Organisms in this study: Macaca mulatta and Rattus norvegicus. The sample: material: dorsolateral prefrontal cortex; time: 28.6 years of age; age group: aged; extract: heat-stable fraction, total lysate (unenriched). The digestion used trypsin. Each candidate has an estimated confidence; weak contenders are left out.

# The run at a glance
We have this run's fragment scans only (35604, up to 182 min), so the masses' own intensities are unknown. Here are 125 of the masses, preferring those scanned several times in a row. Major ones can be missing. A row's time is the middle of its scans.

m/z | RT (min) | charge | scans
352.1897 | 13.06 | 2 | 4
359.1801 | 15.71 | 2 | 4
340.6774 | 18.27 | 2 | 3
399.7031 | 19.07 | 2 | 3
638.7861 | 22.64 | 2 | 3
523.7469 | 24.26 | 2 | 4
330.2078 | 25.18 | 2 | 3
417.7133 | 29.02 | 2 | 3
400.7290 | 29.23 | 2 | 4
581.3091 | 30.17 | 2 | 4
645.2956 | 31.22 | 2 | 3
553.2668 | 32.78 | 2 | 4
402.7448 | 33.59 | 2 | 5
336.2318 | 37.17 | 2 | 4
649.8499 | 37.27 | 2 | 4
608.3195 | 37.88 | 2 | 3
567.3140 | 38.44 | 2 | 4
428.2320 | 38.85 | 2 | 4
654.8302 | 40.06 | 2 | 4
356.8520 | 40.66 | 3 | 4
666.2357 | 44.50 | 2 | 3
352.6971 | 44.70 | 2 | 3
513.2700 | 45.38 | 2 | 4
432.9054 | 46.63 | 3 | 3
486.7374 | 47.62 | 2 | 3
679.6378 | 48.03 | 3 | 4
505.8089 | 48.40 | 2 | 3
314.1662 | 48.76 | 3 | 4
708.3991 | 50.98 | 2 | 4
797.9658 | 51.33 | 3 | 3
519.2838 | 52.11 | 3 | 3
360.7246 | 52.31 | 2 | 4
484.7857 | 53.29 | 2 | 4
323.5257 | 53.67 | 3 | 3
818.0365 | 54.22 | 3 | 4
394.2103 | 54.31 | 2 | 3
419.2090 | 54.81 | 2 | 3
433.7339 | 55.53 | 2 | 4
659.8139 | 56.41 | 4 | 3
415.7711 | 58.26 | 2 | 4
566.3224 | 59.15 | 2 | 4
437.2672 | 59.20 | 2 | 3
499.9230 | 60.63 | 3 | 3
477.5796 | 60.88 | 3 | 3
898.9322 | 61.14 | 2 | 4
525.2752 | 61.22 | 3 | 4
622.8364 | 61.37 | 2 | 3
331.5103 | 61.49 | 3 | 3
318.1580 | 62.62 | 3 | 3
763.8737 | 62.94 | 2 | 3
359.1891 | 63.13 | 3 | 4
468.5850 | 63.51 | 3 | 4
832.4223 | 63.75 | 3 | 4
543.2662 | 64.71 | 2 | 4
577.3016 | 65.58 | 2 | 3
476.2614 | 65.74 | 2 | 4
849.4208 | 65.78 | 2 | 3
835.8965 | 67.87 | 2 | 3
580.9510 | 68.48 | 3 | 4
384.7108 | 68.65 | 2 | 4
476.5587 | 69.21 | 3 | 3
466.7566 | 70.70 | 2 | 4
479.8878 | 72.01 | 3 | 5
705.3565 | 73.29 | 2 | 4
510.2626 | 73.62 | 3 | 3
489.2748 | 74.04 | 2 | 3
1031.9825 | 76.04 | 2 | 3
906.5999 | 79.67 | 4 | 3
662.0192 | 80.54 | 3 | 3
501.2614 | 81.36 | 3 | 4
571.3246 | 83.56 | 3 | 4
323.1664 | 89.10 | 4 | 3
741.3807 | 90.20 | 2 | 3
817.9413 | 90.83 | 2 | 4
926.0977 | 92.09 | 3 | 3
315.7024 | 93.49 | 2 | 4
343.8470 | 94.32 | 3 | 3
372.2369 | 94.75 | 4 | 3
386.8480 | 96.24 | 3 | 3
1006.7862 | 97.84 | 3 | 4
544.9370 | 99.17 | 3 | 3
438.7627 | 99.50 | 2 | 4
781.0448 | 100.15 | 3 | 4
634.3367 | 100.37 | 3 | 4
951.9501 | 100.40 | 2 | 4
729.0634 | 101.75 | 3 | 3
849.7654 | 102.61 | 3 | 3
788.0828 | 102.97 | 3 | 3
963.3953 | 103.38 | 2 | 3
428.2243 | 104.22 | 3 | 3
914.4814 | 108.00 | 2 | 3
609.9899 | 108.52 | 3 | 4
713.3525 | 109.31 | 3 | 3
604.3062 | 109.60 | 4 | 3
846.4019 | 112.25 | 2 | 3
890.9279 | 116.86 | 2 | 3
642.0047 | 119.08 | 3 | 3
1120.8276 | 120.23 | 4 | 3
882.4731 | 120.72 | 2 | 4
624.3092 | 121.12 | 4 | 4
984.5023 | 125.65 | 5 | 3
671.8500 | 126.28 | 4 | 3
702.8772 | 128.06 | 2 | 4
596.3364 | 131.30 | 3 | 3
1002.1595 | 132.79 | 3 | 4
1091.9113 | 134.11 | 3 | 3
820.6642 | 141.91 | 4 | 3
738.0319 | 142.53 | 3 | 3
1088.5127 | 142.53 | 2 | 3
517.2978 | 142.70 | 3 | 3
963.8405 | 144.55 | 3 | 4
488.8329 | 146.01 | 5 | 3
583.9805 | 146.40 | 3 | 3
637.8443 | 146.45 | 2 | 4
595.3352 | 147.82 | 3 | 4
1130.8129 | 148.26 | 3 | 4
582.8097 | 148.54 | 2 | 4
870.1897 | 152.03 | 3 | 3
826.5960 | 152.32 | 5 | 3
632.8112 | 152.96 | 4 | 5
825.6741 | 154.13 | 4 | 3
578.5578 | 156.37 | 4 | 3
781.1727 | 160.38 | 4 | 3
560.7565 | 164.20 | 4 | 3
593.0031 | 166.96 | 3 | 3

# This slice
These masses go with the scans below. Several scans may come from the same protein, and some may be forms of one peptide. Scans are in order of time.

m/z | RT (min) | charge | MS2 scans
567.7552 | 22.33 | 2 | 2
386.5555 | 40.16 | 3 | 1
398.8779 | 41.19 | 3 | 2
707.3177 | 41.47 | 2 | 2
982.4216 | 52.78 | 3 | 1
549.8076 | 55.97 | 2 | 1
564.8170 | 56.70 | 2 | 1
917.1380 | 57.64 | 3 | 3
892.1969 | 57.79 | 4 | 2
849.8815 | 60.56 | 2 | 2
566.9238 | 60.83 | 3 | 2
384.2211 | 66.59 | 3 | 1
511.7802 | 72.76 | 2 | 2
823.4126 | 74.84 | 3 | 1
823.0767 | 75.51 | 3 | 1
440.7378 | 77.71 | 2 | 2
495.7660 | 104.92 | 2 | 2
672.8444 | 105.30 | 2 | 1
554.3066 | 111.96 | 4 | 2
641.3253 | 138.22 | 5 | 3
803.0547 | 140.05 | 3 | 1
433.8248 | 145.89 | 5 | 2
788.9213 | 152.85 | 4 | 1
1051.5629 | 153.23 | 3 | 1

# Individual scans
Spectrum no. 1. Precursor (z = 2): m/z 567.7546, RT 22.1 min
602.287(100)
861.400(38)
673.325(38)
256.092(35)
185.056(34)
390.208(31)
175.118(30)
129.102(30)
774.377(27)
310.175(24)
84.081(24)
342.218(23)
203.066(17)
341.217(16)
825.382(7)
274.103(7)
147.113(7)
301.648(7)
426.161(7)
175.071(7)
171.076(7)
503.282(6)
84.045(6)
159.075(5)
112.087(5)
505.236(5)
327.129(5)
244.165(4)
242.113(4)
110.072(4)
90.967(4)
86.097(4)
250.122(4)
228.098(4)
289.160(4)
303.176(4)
Top candidate: DSASTAPDSQR, 99%
Peak annotations: 602.287 is y5; 861.400 is y8; 673.325 is y6; 256.092 is b3-18; 185.056 is b2-18; 390.208 is y3; 175.118 is y1; 774.377 is y7; 203.066 is b2; 274.103 is b3; 301.648 is y5^2; 175.071 is a2; 84.045 is Imm-Q-17; 159.075 is internal SA; 112.087 is Imm-R-17; 505.236 is y4; 303.176 is y2

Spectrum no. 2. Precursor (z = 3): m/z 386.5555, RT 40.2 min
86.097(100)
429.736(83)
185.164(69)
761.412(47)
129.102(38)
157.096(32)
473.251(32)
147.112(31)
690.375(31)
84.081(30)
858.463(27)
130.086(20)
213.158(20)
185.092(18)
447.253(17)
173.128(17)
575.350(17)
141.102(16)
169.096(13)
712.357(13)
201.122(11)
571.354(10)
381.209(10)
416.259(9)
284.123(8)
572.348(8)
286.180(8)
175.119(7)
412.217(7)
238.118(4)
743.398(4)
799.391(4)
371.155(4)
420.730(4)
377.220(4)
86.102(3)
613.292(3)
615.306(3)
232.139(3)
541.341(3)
Top candidate: VLSPADKSNVK, 99%
Peak annotations: 86.097 is Imm-L/I; 429.736 is y8^2; 185.164 is a2; 761.412 is y7; 129.102 is y1-18; 157.096 is internal SP-28; 473.251 is y9^2; 147.112 is y1; 690.375 is y6; 84.081 is Imm-K-17; 858.463 is y8; 130.086 is y1-17; 213.158 is b2; 185.092 is internal SP; 447.253 is y4; 173.128 is internal LS-28; 575.350 is y5; 141.102 is internal PA-28; 169.096 is internal PA; 201.122 is internal LS; 381.209 is y7^2; 284.123 is internal PAD; 412.217 is internal PADK; 743.398 is y7-18; 371.155 is internal SPAD; 420.730 is y8-18^2; 613.292 is internal PADKSN

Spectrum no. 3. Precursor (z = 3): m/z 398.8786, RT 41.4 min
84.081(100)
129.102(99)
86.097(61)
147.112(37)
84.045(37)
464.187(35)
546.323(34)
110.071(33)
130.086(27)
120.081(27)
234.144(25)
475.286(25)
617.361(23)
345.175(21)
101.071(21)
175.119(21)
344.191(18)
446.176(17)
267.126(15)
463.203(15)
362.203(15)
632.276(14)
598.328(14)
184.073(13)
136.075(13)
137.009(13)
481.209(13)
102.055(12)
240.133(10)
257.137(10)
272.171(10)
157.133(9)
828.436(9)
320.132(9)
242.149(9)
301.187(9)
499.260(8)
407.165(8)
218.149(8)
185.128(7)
Top candidate: QAHSGPAALQSK, 99%
Peak annotations: 84.081 is Imm-K-17; 129.102 is y1-18; 86.097 is Imm-L/I; 147.112 is y1; 84.045 is Imm-Q-17; 464.187 is b5-17; 546.323 is y5; 110.071 is Imm-H; 130.086 is y1-17; 234.144 is y2; 475.286 is y4; 617.361 is y6; 345.175 is y3-17; 101.071 is a1; 344.191 is y3-18; 463.203 is b5-18; 362.203 is y3; 632.276 is b7-17; 481.209 is b5; 240.133 is internal PAA; 157.133 is internal AL-28; 320.132 is b3-17; 242.149 is internal LQ; 407.165 is b4-17; 185.128 is internal AL

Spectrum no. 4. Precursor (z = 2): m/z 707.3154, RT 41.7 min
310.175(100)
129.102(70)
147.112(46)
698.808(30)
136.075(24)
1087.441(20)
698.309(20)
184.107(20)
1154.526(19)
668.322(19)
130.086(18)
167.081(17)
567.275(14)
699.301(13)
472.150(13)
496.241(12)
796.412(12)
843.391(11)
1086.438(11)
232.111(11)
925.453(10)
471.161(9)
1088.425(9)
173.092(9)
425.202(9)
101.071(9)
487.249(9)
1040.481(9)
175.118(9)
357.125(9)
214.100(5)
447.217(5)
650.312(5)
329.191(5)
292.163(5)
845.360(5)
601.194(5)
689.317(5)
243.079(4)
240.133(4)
Top candidate: QMNDEKTAADYK, 90%
Peak annotations: 310.175 is y2; 129.102 is y1-18; 147.112 is y1; 698.808 is parent-17^2; 136.075 is Imm-Y; 1087.441 is b10-17; 698.309 is parent-18^2; 1154.526 is y10; 668.322 is y6; 130.086 is y1-17; 567.275 is y5; 472.150 is b4-17; 496.241 is y4; 796.412 is y7; 1086.438 is b10-18; 232.111 is a2; 925.453 is y8; 471.161 is b4-18; 173.092 is internal TA; 425.202 is y3; 101.071 is a1; 1040.481 is y9; 357.125 is b3-17; 650.312 is y6-18; 292.163 is y2-18; 601.194 is b5-17; 243.079 is b2-17

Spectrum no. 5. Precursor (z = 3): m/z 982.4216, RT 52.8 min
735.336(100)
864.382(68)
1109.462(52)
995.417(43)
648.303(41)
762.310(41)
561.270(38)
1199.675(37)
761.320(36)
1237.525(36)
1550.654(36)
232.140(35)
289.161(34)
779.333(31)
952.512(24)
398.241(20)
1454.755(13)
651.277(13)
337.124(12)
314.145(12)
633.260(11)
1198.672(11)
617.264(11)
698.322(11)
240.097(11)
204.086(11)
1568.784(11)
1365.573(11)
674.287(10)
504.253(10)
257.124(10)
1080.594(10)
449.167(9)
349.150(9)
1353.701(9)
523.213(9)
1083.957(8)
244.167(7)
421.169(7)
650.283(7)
Top candidate: QSSYGQQPYNNQGQQQNMESSGSQGGR, 99%
Peak annotations: 735.336 is y8; 864.382 is y9; 1109.462 is y11; 995.417 is y10; 648.303 is y7; 762.310 is b7-17; 561.270 is y6; 761.320 is b7-18; 1237.525 is y12; 1550.654 is y15; 232.140 is y2; 289.161 is y3; 779.333 is b7; 651.277 is b6; 314.145 is internal GQQ; 633.260 is b6-18; 617.264 is internal PYNNQ; 1365.573 is y13; 674.287 is y13-18^2; 504.253 is y5; 257.124 is internal QQ; 449.167 is b4-17; 349.150 is internal YGQ; 523.213 is b5; 1083.957 is y20^2

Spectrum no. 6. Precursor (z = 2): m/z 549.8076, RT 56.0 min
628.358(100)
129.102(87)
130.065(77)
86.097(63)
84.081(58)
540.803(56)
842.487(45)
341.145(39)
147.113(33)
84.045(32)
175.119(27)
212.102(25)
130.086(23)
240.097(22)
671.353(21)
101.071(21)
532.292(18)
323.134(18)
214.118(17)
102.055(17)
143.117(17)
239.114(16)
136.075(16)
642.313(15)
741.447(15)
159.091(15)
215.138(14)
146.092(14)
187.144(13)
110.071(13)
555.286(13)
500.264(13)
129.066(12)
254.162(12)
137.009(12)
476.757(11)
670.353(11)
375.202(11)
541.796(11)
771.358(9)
Top candidate: QQTLPRPMK, 99%
Peak annotations: 628.358 is y5; 129.102 is y1-18; 86.097 is Imm-L/I; 84.081 is Imm-K-17; 540.803 is parent-18^2; 842.487 is y7; 341.145 is b3-17; 147.113 is y1; 84.045 is Imm-Q-17; 130.086 is y1-17; 240.097 is b2-17; 101.071 is a1; 239.114 is b2-18; 741.447 is y6; 215.138 is internal TL; 187.144 is internal TL-28; 254.162 is internal PR; 476.757 is b8^2; 375.202 is y3

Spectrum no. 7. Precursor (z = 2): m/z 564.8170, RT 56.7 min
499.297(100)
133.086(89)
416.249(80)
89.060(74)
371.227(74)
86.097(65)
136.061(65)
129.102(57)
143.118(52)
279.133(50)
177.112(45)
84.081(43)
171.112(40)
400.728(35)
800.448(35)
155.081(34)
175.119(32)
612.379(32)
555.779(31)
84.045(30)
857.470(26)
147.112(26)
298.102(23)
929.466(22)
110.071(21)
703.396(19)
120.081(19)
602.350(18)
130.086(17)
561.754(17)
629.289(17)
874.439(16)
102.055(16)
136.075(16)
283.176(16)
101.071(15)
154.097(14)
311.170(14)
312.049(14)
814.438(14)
Top candidate: GLTGPTSVPATK, 99%
Peak annotations: 416.249 is y4; 86.097 is Imm-L/I; 129.102 is y1-18; 143.118 is a2; 84.081 is Imm-K-17; 171.112 is b2; 400.728 is y8^2; 800.448 is y8; 857.470 is y9; 147.112 is y1; 703.396 is y7; 602.350 is y6; 130.086 is y1-17; 311.170 is b4-18

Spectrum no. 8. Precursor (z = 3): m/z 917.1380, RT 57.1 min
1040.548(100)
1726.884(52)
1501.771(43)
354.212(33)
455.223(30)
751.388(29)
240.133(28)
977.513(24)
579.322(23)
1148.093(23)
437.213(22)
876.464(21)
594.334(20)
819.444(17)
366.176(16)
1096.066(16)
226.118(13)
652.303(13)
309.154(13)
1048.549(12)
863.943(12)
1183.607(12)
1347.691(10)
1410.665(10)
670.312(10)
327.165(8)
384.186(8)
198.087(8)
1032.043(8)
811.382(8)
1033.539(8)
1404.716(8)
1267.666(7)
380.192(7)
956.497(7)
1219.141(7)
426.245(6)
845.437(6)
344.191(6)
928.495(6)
Top candidate: GSAPAASQPAGKPQPGPTTATGPQPAGPPR, 99%
Peak annotations: 1040.548 is y22^2; 1726.884 is y18; 1501.771 is y16; 354.212 is internal KPQ; 455.223 is b6; 751.388 is y16^2; 240.133 is internal APA; 977.513 is y10; 579.322 is internal PAGKPQ; 1148.093 is y24^2; 437.213 is b6-18; 876.464 is y9; 594.334 is y6; 819.444 is y8; 366.176 is b5-18; 1096.066 is y23-17^2; 226.118 is internal QP; 652.303 is b8-18; 1048.549 is y11; 863.943 is y18^2; 1183.607 is y25^2; 1347.691 is y14; 670.312 is b8; 327.165 is internal SAPA; 384.186 is b5; 198.087 is b3-18; 1032.043 is y22-17^2; 1404.716 is y15; 1267.666 is y27^2; 380.192 is internal PQPG; 956.497 is y20^2; 426.245 is y4; 845.437 is y27^3

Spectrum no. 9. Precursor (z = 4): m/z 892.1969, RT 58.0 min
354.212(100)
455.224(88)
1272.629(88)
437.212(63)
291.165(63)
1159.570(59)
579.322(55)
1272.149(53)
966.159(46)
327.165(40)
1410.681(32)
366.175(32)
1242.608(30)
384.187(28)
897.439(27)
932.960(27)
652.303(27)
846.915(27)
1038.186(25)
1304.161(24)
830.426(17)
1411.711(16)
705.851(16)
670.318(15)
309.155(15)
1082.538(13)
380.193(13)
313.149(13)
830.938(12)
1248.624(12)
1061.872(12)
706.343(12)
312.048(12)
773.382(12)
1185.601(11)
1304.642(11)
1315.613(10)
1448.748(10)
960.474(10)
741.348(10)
Compared with scan 8, this peptide measures about 816.37 Da heavier. The peaks in common include that scan's b5, b6 and b8. Shifted by that mass, divided by the ion's charge: scan 8's y4 to 1242.608 (y12 here), y6 to 1410.681 (y14 here), y16^2 to 1159.570 (y24^2 here), y22^2 to 1448.748 (y30^2 here).
Top candidate: GSAPAASQPAGKPQPGPTTATGPQPAGPPRAEQTN[Deamidated]GSK, 80%; alternatively another sequence or form, 20%
Peak annotations: 354.212 is internal KPQ; 455.224 is b6; 437.212 is b6-18; 291.165 is y3; 1159.570 is y24^2; 579.322 is internal PAGKPQ; 966.159 is y30^3; 327.165 is internal SAPA; 1410.681 is y14; 366.175 is b5-18; 1242.608 is y12; 384.187 is b5; 897.439 is y18^2; 932.960 is y19^2; 652.303 is b8-18; 846.915 is y17^2; 705.851 is y14^2; 670.318 is b8; 1082.538 is y22^2; 380.193 is internal PQPG; 313.149 is b4; 1248.624 is b14; 773.382 is y24^3; 1448.748 is y30^2

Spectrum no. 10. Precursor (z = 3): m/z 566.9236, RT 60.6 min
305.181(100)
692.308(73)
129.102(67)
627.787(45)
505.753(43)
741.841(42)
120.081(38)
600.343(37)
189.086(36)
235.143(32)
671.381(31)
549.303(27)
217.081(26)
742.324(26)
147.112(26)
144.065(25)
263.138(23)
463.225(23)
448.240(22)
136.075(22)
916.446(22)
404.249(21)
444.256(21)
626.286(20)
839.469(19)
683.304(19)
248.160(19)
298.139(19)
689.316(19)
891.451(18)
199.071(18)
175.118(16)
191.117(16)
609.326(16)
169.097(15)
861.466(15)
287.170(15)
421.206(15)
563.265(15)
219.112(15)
Top candidate: DTVEEDDRIYGGSSR, 99%
Peak annotations: 692.308 is y12^2; 627.787 is y11^2; 505.753 is y9^2; 741.841 is y13^2; 189.086 is a2; 217.081 is b2; 463.225 is y5; 448.240 is y8^2; 136.075 is Imm-Y; 626.286 is y6; 683.304 is y12-18^2; 298.139 is b3-18; 199.071 is b2-18; 175.118 is y1; 563.265 is y10^2

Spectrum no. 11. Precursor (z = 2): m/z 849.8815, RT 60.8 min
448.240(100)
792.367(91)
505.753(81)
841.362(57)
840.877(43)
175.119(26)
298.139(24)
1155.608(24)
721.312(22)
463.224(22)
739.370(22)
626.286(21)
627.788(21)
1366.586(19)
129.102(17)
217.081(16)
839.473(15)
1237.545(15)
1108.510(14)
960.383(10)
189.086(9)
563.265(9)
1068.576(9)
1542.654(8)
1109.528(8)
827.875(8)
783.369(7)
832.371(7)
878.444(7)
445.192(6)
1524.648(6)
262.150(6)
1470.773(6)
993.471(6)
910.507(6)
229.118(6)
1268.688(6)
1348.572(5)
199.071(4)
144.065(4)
Same neutral mass as scan 10, at another charge and at about the same time. Shared peaks include that scan's b2, y1, y5, y6, y8^2, y9^2, y10^2 and y11^2.
Top candidate: DTVEEDDRIYGGSSR, 99%
Peak annotations: 448.240 is y8^2; 792.367 is y14^2; 505.753 is y9^2; 841.362 is parent-17^2; 840.877 is parent-18^2; 175.119 is y1; 298.139 is b3-18; 463.224 is y5; 739.370 is y7; 626.286 is y6; 627.788 is y11^2; 1366.586 is y12-17; 217.081 is b2; 1237.545 is y11-17; 960.383 is b8; 189.086 is a2; 563.265 is y10^2; 878.444 is y8-17; 445.192 is b4; 1524.648 is b14; 262.150 is y2; 993.471 is y9-17; 229.118 is internal VE; 199.071 is b2-18

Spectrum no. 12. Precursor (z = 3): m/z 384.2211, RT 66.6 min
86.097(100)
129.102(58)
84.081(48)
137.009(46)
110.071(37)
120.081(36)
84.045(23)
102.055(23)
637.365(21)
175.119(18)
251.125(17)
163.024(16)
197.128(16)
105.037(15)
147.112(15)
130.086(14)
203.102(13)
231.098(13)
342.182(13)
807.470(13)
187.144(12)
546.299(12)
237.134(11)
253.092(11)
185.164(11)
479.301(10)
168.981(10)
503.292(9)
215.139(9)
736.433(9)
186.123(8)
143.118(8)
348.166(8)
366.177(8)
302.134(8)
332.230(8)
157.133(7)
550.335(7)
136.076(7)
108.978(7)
Top candidate: LTEAVSAFGKK, 99%
Peak annotations: 86.097 is Imm-L/I; 129.102 is y1-18; 84.081 is Imm-K-17; 120.081 is Imm-F; 84.045 is Imm-E-18; 102.055 is Imm-E; 637.365 is y6; 197.128 is b2-18; 147.112 is y1; 130.086 is y1-17; 807.470 is y8; 187.144 is a2; 479.301 is y4; 215.139 is b2; 736.433 is y7; 302.134 is internal TEA; 332.230 is y3; 550.335 is y5

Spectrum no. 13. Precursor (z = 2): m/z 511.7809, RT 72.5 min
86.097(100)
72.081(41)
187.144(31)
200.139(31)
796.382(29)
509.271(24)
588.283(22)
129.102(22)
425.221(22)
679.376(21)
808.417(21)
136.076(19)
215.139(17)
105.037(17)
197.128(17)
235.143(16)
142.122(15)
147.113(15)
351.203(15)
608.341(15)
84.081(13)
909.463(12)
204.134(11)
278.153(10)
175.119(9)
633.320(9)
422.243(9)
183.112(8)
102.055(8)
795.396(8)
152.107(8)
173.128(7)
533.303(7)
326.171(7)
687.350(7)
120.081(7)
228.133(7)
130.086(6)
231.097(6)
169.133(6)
Relative to scan 12, this peptide measures about 128.09 Da lighter. Recurring here: that scan's b2 and y1. Shifted by that mass: scan 12's y3 to 204.134 (y2 here), y4 to 351.203 (y3 here), y5 to 422.243 (y4 here), y6 to 509.271 (y5 here), y7 to 608.341 (y6 here).
Top candidate: LTEAVSAFGK, 99%
Peak annotations: 86.097 is Imm-L/I; 72.081 is Imm-V; 187.144 is a2; 509.271 is y5; 129.102 is y1-18; 679.376 is y7; 808.417 is y8; 215.139 is b2; 197.128 is b2-18; 147.113 is y1; 351.203 is y3; 608.341 is y6; 84.081 is Imm-K-17; 909.463 is y9; 204.134 is y2; 422.243 is y4; 102.055 is Imm-E; 326.171 is b3-18; 120.081 is Imm-F; 130.086 is y1-17; 231.097 is internal TE

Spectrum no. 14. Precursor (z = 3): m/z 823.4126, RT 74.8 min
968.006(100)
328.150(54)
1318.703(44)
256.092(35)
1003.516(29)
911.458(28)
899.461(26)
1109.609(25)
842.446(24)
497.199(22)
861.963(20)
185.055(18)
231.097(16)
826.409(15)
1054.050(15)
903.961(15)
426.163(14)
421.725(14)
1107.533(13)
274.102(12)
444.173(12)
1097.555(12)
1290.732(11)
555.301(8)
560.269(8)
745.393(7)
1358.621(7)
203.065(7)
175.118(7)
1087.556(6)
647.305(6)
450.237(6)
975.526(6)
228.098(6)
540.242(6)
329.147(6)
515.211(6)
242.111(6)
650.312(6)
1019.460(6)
Top candidate: DSASTAPDSQRLEPLGPGSSGRPGK selected as M+1, 90%
Peak annotations: 968.006 is y19^2; 256.092 is b3-18; 1003.516 is y20^2; 899.461 is y10; 1109.609 is y12; 842.446 is y9; 861.963 is y17^2; 185.055 is b2-18; 1054.050 is y21^2; 421.725 is y9^2; 274.102 is b3; 444.173 is b5-18; 1097.555 is y22^2; 555.301 is y12^2; 745.393 is y8; 1358.621 is b13; 203.065 is b2; 450.237 is y10^2; 329.147 is internal PGSS; 515.211 is b6-18; 242.111 is internal PGS

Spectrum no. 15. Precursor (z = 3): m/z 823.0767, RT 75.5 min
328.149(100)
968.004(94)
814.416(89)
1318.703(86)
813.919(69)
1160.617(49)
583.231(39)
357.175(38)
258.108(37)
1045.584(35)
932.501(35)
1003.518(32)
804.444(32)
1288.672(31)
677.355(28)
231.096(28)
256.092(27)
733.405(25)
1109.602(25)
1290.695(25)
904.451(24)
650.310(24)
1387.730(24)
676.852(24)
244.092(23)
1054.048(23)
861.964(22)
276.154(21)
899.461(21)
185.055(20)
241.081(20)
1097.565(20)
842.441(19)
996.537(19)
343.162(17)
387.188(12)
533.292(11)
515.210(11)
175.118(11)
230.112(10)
Top candidate: DSASTAPDSQRLEPLGPGSSGRPGK, 90%
Peak annotations: 968.004 is y19^2; 1003.518 is y20^2; 256.092 is b3-18; 1109.602 is y12; 1054.048 is y21^2; 861.964 is y17^2; 899.461 is y10; 185.055 is b2-18; 1097.565 is y22^2; 842.441 is y9; 515.210 is b6-18
Probably co-isolated: QEVQDLQASLKEEK, charge 2, m/z 822.93; its peaks: 258.108 is b2; 276.154 is y2; 357.175 is b3; 533.292 is y4; 733.405 is y6; 804.444 is y7; 932.501 is y8; 1045.584 is y9; 1160.617 is y10; 1288.672 is y11; 1387.730 is y12

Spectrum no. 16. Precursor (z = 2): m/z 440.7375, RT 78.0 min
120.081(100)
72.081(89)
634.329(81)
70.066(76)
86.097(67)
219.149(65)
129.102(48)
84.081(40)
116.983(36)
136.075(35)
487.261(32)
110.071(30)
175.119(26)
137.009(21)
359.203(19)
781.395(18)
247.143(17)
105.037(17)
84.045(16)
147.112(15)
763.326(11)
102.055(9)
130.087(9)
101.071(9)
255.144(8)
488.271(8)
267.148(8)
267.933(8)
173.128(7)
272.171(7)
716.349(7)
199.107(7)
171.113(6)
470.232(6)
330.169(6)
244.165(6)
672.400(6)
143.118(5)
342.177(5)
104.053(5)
Top candidate: VFFQSPR, 99%
Peak annotations: 120.081 is Imm-F; 72.081 is Imm-V; 634.329 is y5; 70.066 is Imm-P; 219.149 is a2; 487.261 is y4; 175.119 is y1; 359.203 is y3; 781.395 is y6; 247.143 is b2; 84.045 is Imm-Q-17; 101.071 is Imm-Q; 255.144 is y2-17; 272.171 is y2; 470.232 is y4-17; 342.177 is y3-17

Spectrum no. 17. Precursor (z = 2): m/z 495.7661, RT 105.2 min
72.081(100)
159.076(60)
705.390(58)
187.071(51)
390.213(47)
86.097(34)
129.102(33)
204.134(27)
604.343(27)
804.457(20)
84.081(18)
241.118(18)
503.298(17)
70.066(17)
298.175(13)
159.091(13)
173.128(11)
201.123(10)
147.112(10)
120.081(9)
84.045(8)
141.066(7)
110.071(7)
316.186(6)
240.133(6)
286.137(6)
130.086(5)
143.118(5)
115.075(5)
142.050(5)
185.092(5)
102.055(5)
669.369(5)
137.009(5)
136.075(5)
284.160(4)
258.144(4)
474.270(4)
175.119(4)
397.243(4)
Top candidate: N[Deamidated]AVTTLWGK, 98%
Peak annotations: 72.081 is Imm-V; 159.076 is a2; 705.390 is y6; 187.071 is b2; 390.213 is y3; 86.097 is Imm-L/I; 129.102 is y1-18; 204.134 is y2; 604.343 is y5; 804.457 is y7; 84.081 is Imm-K-17; 503.298 is y4; 298.175 is internal TTL-18; 159.091 is Imm-W; 173.128 is internal VT-28; 201.123 is internal VT; 147.112 is y1; 316.186 is internal TTL; 286.137 is b3; 130.086 is y1-17; 258.144 is a3

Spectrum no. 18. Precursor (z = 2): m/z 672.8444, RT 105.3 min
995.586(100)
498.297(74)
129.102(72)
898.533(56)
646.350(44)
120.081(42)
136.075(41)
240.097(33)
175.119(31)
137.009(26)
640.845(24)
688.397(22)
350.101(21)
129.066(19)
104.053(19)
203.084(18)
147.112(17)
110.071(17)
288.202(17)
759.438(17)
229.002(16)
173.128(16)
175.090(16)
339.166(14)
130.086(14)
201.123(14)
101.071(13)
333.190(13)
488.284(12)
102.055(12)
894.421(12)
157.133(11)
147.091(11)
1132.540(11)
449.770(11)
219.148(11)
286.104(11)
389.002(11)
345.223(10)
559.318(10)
Top candidate: SDM[Oxidation]PPLTLEGIR, 99%
Peak annotations: 995.586 is y9; 498.297 is y9^2; 898.533 is y8; 175.119 is y1; 640.845 is parent-64^2; 688.397 is y6; 350.101 is b3; 104.053 is Imm-M; 288.202 is y2; 102.055 is Imm-E; 449.770 is y8^2; 286.104 is b3-64; 345.223 is y3

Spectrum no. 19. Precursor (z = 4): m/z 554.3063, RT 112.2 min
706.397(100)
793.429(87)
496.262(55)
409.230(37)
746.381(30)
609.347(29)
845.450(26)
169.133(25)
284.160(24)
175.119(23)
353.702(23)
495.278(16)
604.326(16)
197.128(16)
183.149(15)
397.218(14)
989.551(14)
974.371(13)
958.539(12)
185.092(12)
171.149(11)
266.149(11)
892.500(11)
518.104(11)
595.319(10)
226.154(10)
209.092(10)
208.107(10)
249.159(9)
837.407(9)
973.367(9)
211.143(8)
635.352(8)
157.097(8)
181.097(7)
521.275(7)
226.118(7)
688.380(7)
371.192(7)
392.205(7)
Top candidate: QPPKSPQVLYSPVSPLSPHR, 99%
Peak annotations: 706.397 is y6; 793.429 is y7; 496.262 is y4; 409.230 is y3; 746.381 is b7-17; 609.347 is y5; 845.450 is b8-17; 169.133 is internal PV-28; 284.160 is internal SPV; 175.119 is y1; 353.702 is y6^2; 495.278 is y9^2; 604.326 is b11-18^2; 197.128 is internal PV; 183.149 is internal PL-28; 397.218 is y7^2; 989.551 is y9; 958.539 is b9-17; 185.092 is internal SP; 266.149 is internal SPV-18; 892.500 is y8; 226.154 is internal PK; 209.092 is b2-17; 208.107 is b2-18; 211.143 is internal PL; 635.352 is b6; 157.097 is internal SP-28; 521.275 is b5-17; 226.118 is b2; 371.192 is internal SPVS; 392.205 is y3-17

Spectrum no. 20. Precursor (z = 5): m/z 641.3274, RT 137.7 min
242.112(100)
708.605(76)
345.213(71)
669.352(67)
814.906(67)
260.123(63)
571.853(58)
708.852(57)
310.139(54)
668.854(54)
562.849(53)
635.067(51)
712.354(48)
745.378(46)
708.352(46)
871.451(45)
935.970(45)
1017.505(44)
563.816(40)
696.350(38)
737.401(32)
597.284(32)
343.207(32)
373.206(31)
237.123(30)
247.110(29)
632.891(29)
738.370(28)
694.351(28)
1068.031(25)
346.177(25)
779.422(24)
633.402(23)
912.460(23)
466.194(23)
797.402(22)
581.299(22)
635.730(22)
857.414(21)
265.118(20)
Top candidate: TTGIPPDSSLVTYELHSRPEQDKFSQAAK, 90%
Peak annotations: 242.112 is b3-18; 345.213 is a4; 814.906 is y14^2; 260.123 is b3; 310.139 is internal PPD; 712.354 is y18^3; 745.378 is y19^3; 871.451 is y15^2; 935.970 is y16^2; 1017.505 is y17^2; 597.284 is internal PPDSSL; 373.206 is b4; 694.351 is y12-17^2; 1068.031 is y18^2; 581.299 is y15^3

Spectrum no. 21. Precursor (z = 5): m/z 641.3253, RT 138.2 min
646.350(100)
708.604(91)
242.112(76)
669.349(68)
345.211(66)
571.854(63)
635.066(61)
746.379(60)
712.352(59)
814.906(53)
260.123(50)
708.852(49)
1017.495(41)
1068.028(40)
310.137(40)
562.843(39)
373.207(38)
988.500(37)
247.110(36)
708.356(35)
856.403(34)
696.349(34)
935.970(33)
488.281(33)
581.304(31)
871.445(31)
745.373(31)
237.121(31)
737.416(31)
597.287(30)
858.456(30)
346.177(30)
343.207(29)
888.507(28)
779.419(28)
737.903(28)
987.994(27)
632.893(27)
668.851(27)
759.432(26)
Same precursor as scan 20. The peaks in common include that scan's y14^2, y15^2, y15^3, y16^2, y17^2, y18^2, y18^3 and y19^3.
Top candidate: TTGIPPDSSLVTYELHSRPEQDKFSQAAK, 90%
Peak annotations: 242.112 is b3-18; 345.211 is a4; 746.379 is y13^2; 712.352 is y18^3; 814.906 is y14^2; 260.123 is b3; 1017.495 is y17^2; 1068.028 is y18^2; 310.137 is internal PPD; 373.207 is b4; 856.403 is b9; 935.970 is y16^2; 581.304 is y15^3; 871.445 is y15^2; 745.373 is y19^3; 597.287 is internal PPDSSL

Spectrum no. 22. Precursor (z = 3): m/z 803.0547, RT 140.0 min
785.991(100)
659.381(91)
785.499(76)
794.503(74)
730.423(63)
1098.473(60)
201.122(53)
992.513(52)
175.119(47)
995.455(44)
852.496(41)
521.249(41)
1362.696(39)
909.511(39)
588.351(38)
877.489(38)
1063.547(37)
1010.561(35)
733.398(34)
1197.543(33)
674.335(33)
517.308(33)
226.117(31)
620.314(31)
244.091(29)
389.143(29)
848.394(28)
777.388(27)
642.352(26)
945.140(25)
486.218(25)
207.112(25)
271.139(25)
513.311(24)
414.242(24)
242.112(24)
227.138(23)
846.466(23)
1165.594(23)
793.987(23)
Top candidate: EVSWDVAEQPTTADFAAATLQR selected as M+1, 80%; alternatively EVSWDVAEQ[Deamidated]PTTADFAAATLQR, 10%
Peak annotations under the best match: 659.381 is y6; 730.423 is y7; 201.122 is a2; 992.513 is y9; 175.119 is y1; 1362.696 is y13; 588.351 is y5; 877.489 is y8; 1063.547 is y10; 517.308 is y4; 389.143 is internal SWD; 642.352 is y6-17; 486.218 is internal PTTAD

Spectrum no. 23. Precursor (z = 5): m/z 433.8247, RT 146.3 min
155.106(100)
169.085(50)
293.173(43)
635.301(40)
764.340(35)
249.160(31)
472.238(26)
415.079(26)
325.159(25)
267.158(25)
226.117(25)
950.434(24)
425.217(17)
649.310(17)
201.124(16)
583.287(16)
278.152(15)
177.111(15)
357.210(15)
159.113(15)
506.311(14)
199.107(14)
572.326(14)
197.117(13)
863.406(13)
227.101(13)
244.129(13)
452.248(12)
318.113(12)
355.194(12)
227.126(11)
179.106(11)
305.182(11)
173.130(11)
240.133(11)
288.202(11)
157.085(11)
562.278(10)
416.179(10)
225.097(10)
Top candidate: LYDKIDPEKLSVDSHFMK, 90%
Peak annotations: 764.340 is y6; 249.160 is a2; 472.238 is internal DKID; 325.159 is y5^2; 950.434 is y8; 425.217 is y3; 649.310 is y5; 278.152 is y2; 357.210 is internal DKI; 863.406 is y7; 355.194 is internal PEK; 562.278 is y4

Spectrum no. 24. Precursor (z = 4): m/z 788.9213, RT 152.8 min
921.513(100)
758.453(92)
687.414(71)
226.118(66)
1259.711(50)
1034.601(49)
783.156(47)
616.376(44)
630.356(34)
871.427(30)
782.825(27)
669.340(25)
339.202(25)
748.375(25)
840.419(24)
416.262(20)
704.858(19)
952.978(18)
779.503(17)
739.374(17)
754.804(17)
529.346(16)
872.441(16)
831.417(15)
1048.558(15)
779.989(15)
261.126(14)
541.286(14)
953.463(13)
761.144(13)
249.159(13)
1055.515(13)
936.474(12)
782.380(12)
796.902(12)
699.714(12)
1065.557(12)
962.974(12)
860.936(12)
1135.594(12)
Top candidate: TLPSPPPEEAHLPLAGQASPQLYAASLLQR, 90%
Peak annotations: 921.513 is y8; 758.453 is y7; 687.414 is y6; 226.118 is internal PQ; 1259.711 is y11; 1034.601 is y9; 616.376 is y5; 630.356 is y11^2; 339.202 is internal PQL; 416.262 is y3; 529.346 is y4

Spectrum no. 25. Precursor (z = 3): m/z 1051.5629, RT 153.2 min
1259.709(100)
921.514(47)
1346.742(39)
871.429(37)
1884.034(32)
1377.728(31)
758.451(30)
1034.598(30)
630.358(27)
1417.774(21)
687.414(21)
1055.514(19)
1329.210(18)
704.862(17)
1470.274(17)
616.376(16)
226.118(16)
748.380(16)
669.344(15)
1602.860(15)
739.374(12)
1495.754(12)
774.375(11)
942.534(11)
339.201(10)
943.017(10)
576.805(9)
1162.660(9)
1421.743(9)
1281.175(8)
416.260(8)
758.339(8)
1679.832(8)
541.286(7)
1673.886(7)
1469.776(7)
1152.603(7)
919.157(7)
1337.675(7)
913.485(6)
The same neutral mass as scan 24, at another charge and at about the same time. Shared peaks include that scan's y3, y5, y6, y7, y8, y9, y11 and y11^2.
Top candidate: TLPSPPPEEAHLPLAGQASPQLYAASLLQR, 99%
Peak annotations: 1259.709 is y11; 921.514 is y8; 1346.742 is y12; 1884.034 is y18; 1377.728 is y26^2; 758.451 is y7; 1034.598 is y9; 630.358 is y11^2; 1417.774 is y13; 687.414 is y6; 1329.210 is y25^2; 1470.274 is y28^2 isotope; 616.376 is y5; 226.118 is internal PQ; 1602.860 is y15; 339.201 is internal PQL; 1162.660 is y10; 416.260 is y3; 1673.886 is y16; 1469.776 is y28^2

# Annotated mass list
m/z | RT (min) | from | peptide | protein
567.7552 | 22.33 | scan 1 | DSASTAPDSQR | BSN
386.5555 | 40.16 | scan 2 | VLSPADKSNVK | HBA (or a close relative)
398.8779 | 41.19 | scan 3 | QAHSGPAALQSK | BSN
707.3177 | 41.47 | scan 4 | QMNDEKTAADYK | Nedd8
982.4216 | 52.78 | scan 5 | QSSYGQQPYNNQGQQQNMESSGSQGGR | RNA-binding protein 56 (G7NH25)
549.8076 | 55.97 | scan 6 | QQTLPRPMK | BSN
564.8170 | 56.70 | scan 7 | GLTGPTSVPATK | BSN
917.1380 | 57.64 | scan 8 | GSAPAASQPAGKPQPGPTTATGPQPAGPPR | BSN
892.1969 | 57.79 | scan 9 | GSAPAASQPAGKPQPGPTTATGPQPAGPPRAEQTN[Deamidated]GSK (uncertain) | BSN, if the peptide is right
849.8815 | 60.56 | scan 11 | DTVEEDDRIYGGSSR | BSN
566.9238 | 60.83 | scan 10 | DTVEEDDRIYGGSSR | BSN
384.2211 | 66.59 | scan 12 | LTEAVSAFGKK | BSN
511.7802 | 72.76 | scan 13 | LTEAVSAFGK | BSN
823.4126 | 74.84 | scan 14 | DSASTAPDSQRLEPLGPGSSGRPGK selected as M+1 | BSN
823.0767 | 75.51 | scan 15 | DSASTAPDSQRLEPLGPGSSGRPGK | BSN
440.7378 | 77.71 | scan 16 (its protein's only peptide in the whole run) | VFFQSPR | Ppp1r14c (rests on one peptide)
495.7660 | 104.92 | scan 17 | N[Deamidated]AVTTLWGK | HBB (or a close relative)
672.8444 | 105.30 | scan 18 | SDM[Oxidation]PPLTLEGIR | Acyl carrier protein (G7NQ15)
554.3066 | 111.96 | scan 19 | QPPKSPQVLYSPVSPLSPHR | BSN
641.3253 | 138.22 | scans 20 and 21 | TTGIPPDSSLVTYELHSRPEQDKFSQAAK | DCTN2
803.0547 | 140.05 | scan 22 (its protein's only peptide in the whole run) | EVSWDVAEQPTTADFAAATLQR selected as M+1 (uncertain) | ARHGAP32 (rests on one peptide)
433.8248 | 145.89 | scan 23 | LYDKIDPEKLSVDSHFMK | Acyl carrier protein (G7NQ15)
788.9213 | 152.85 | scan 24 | TLPSPPPEEAHLPLAGQASPQLYAASLLQR | BSN
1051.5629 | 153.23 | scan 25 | TLPSPPPEEAHLPLAGQASPQLYAASLLQR | BSN

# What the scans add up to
- Scans 1, 3, 6, 7, 8, 10, 11, 12, 13, 14, 15, 19, 24 and 25: 11 peptides of Bassoon presynaptic cytomatrix protein (BSN, F7G7A7). These scans cover residues 2568-2587, 2618-2626, 2678-2719, 3025-3049, 3211-3225, 3511-3522, 3605-3634 and 3707-3717 of its 3722 residues. Scan 9 may belong here too.
- Scans 18 and 23: 2 peptides of Acyl carrier protein (EGK_12602, G7NQ15). These scans cover residues 69-80 and 89-106 of its 156 residues.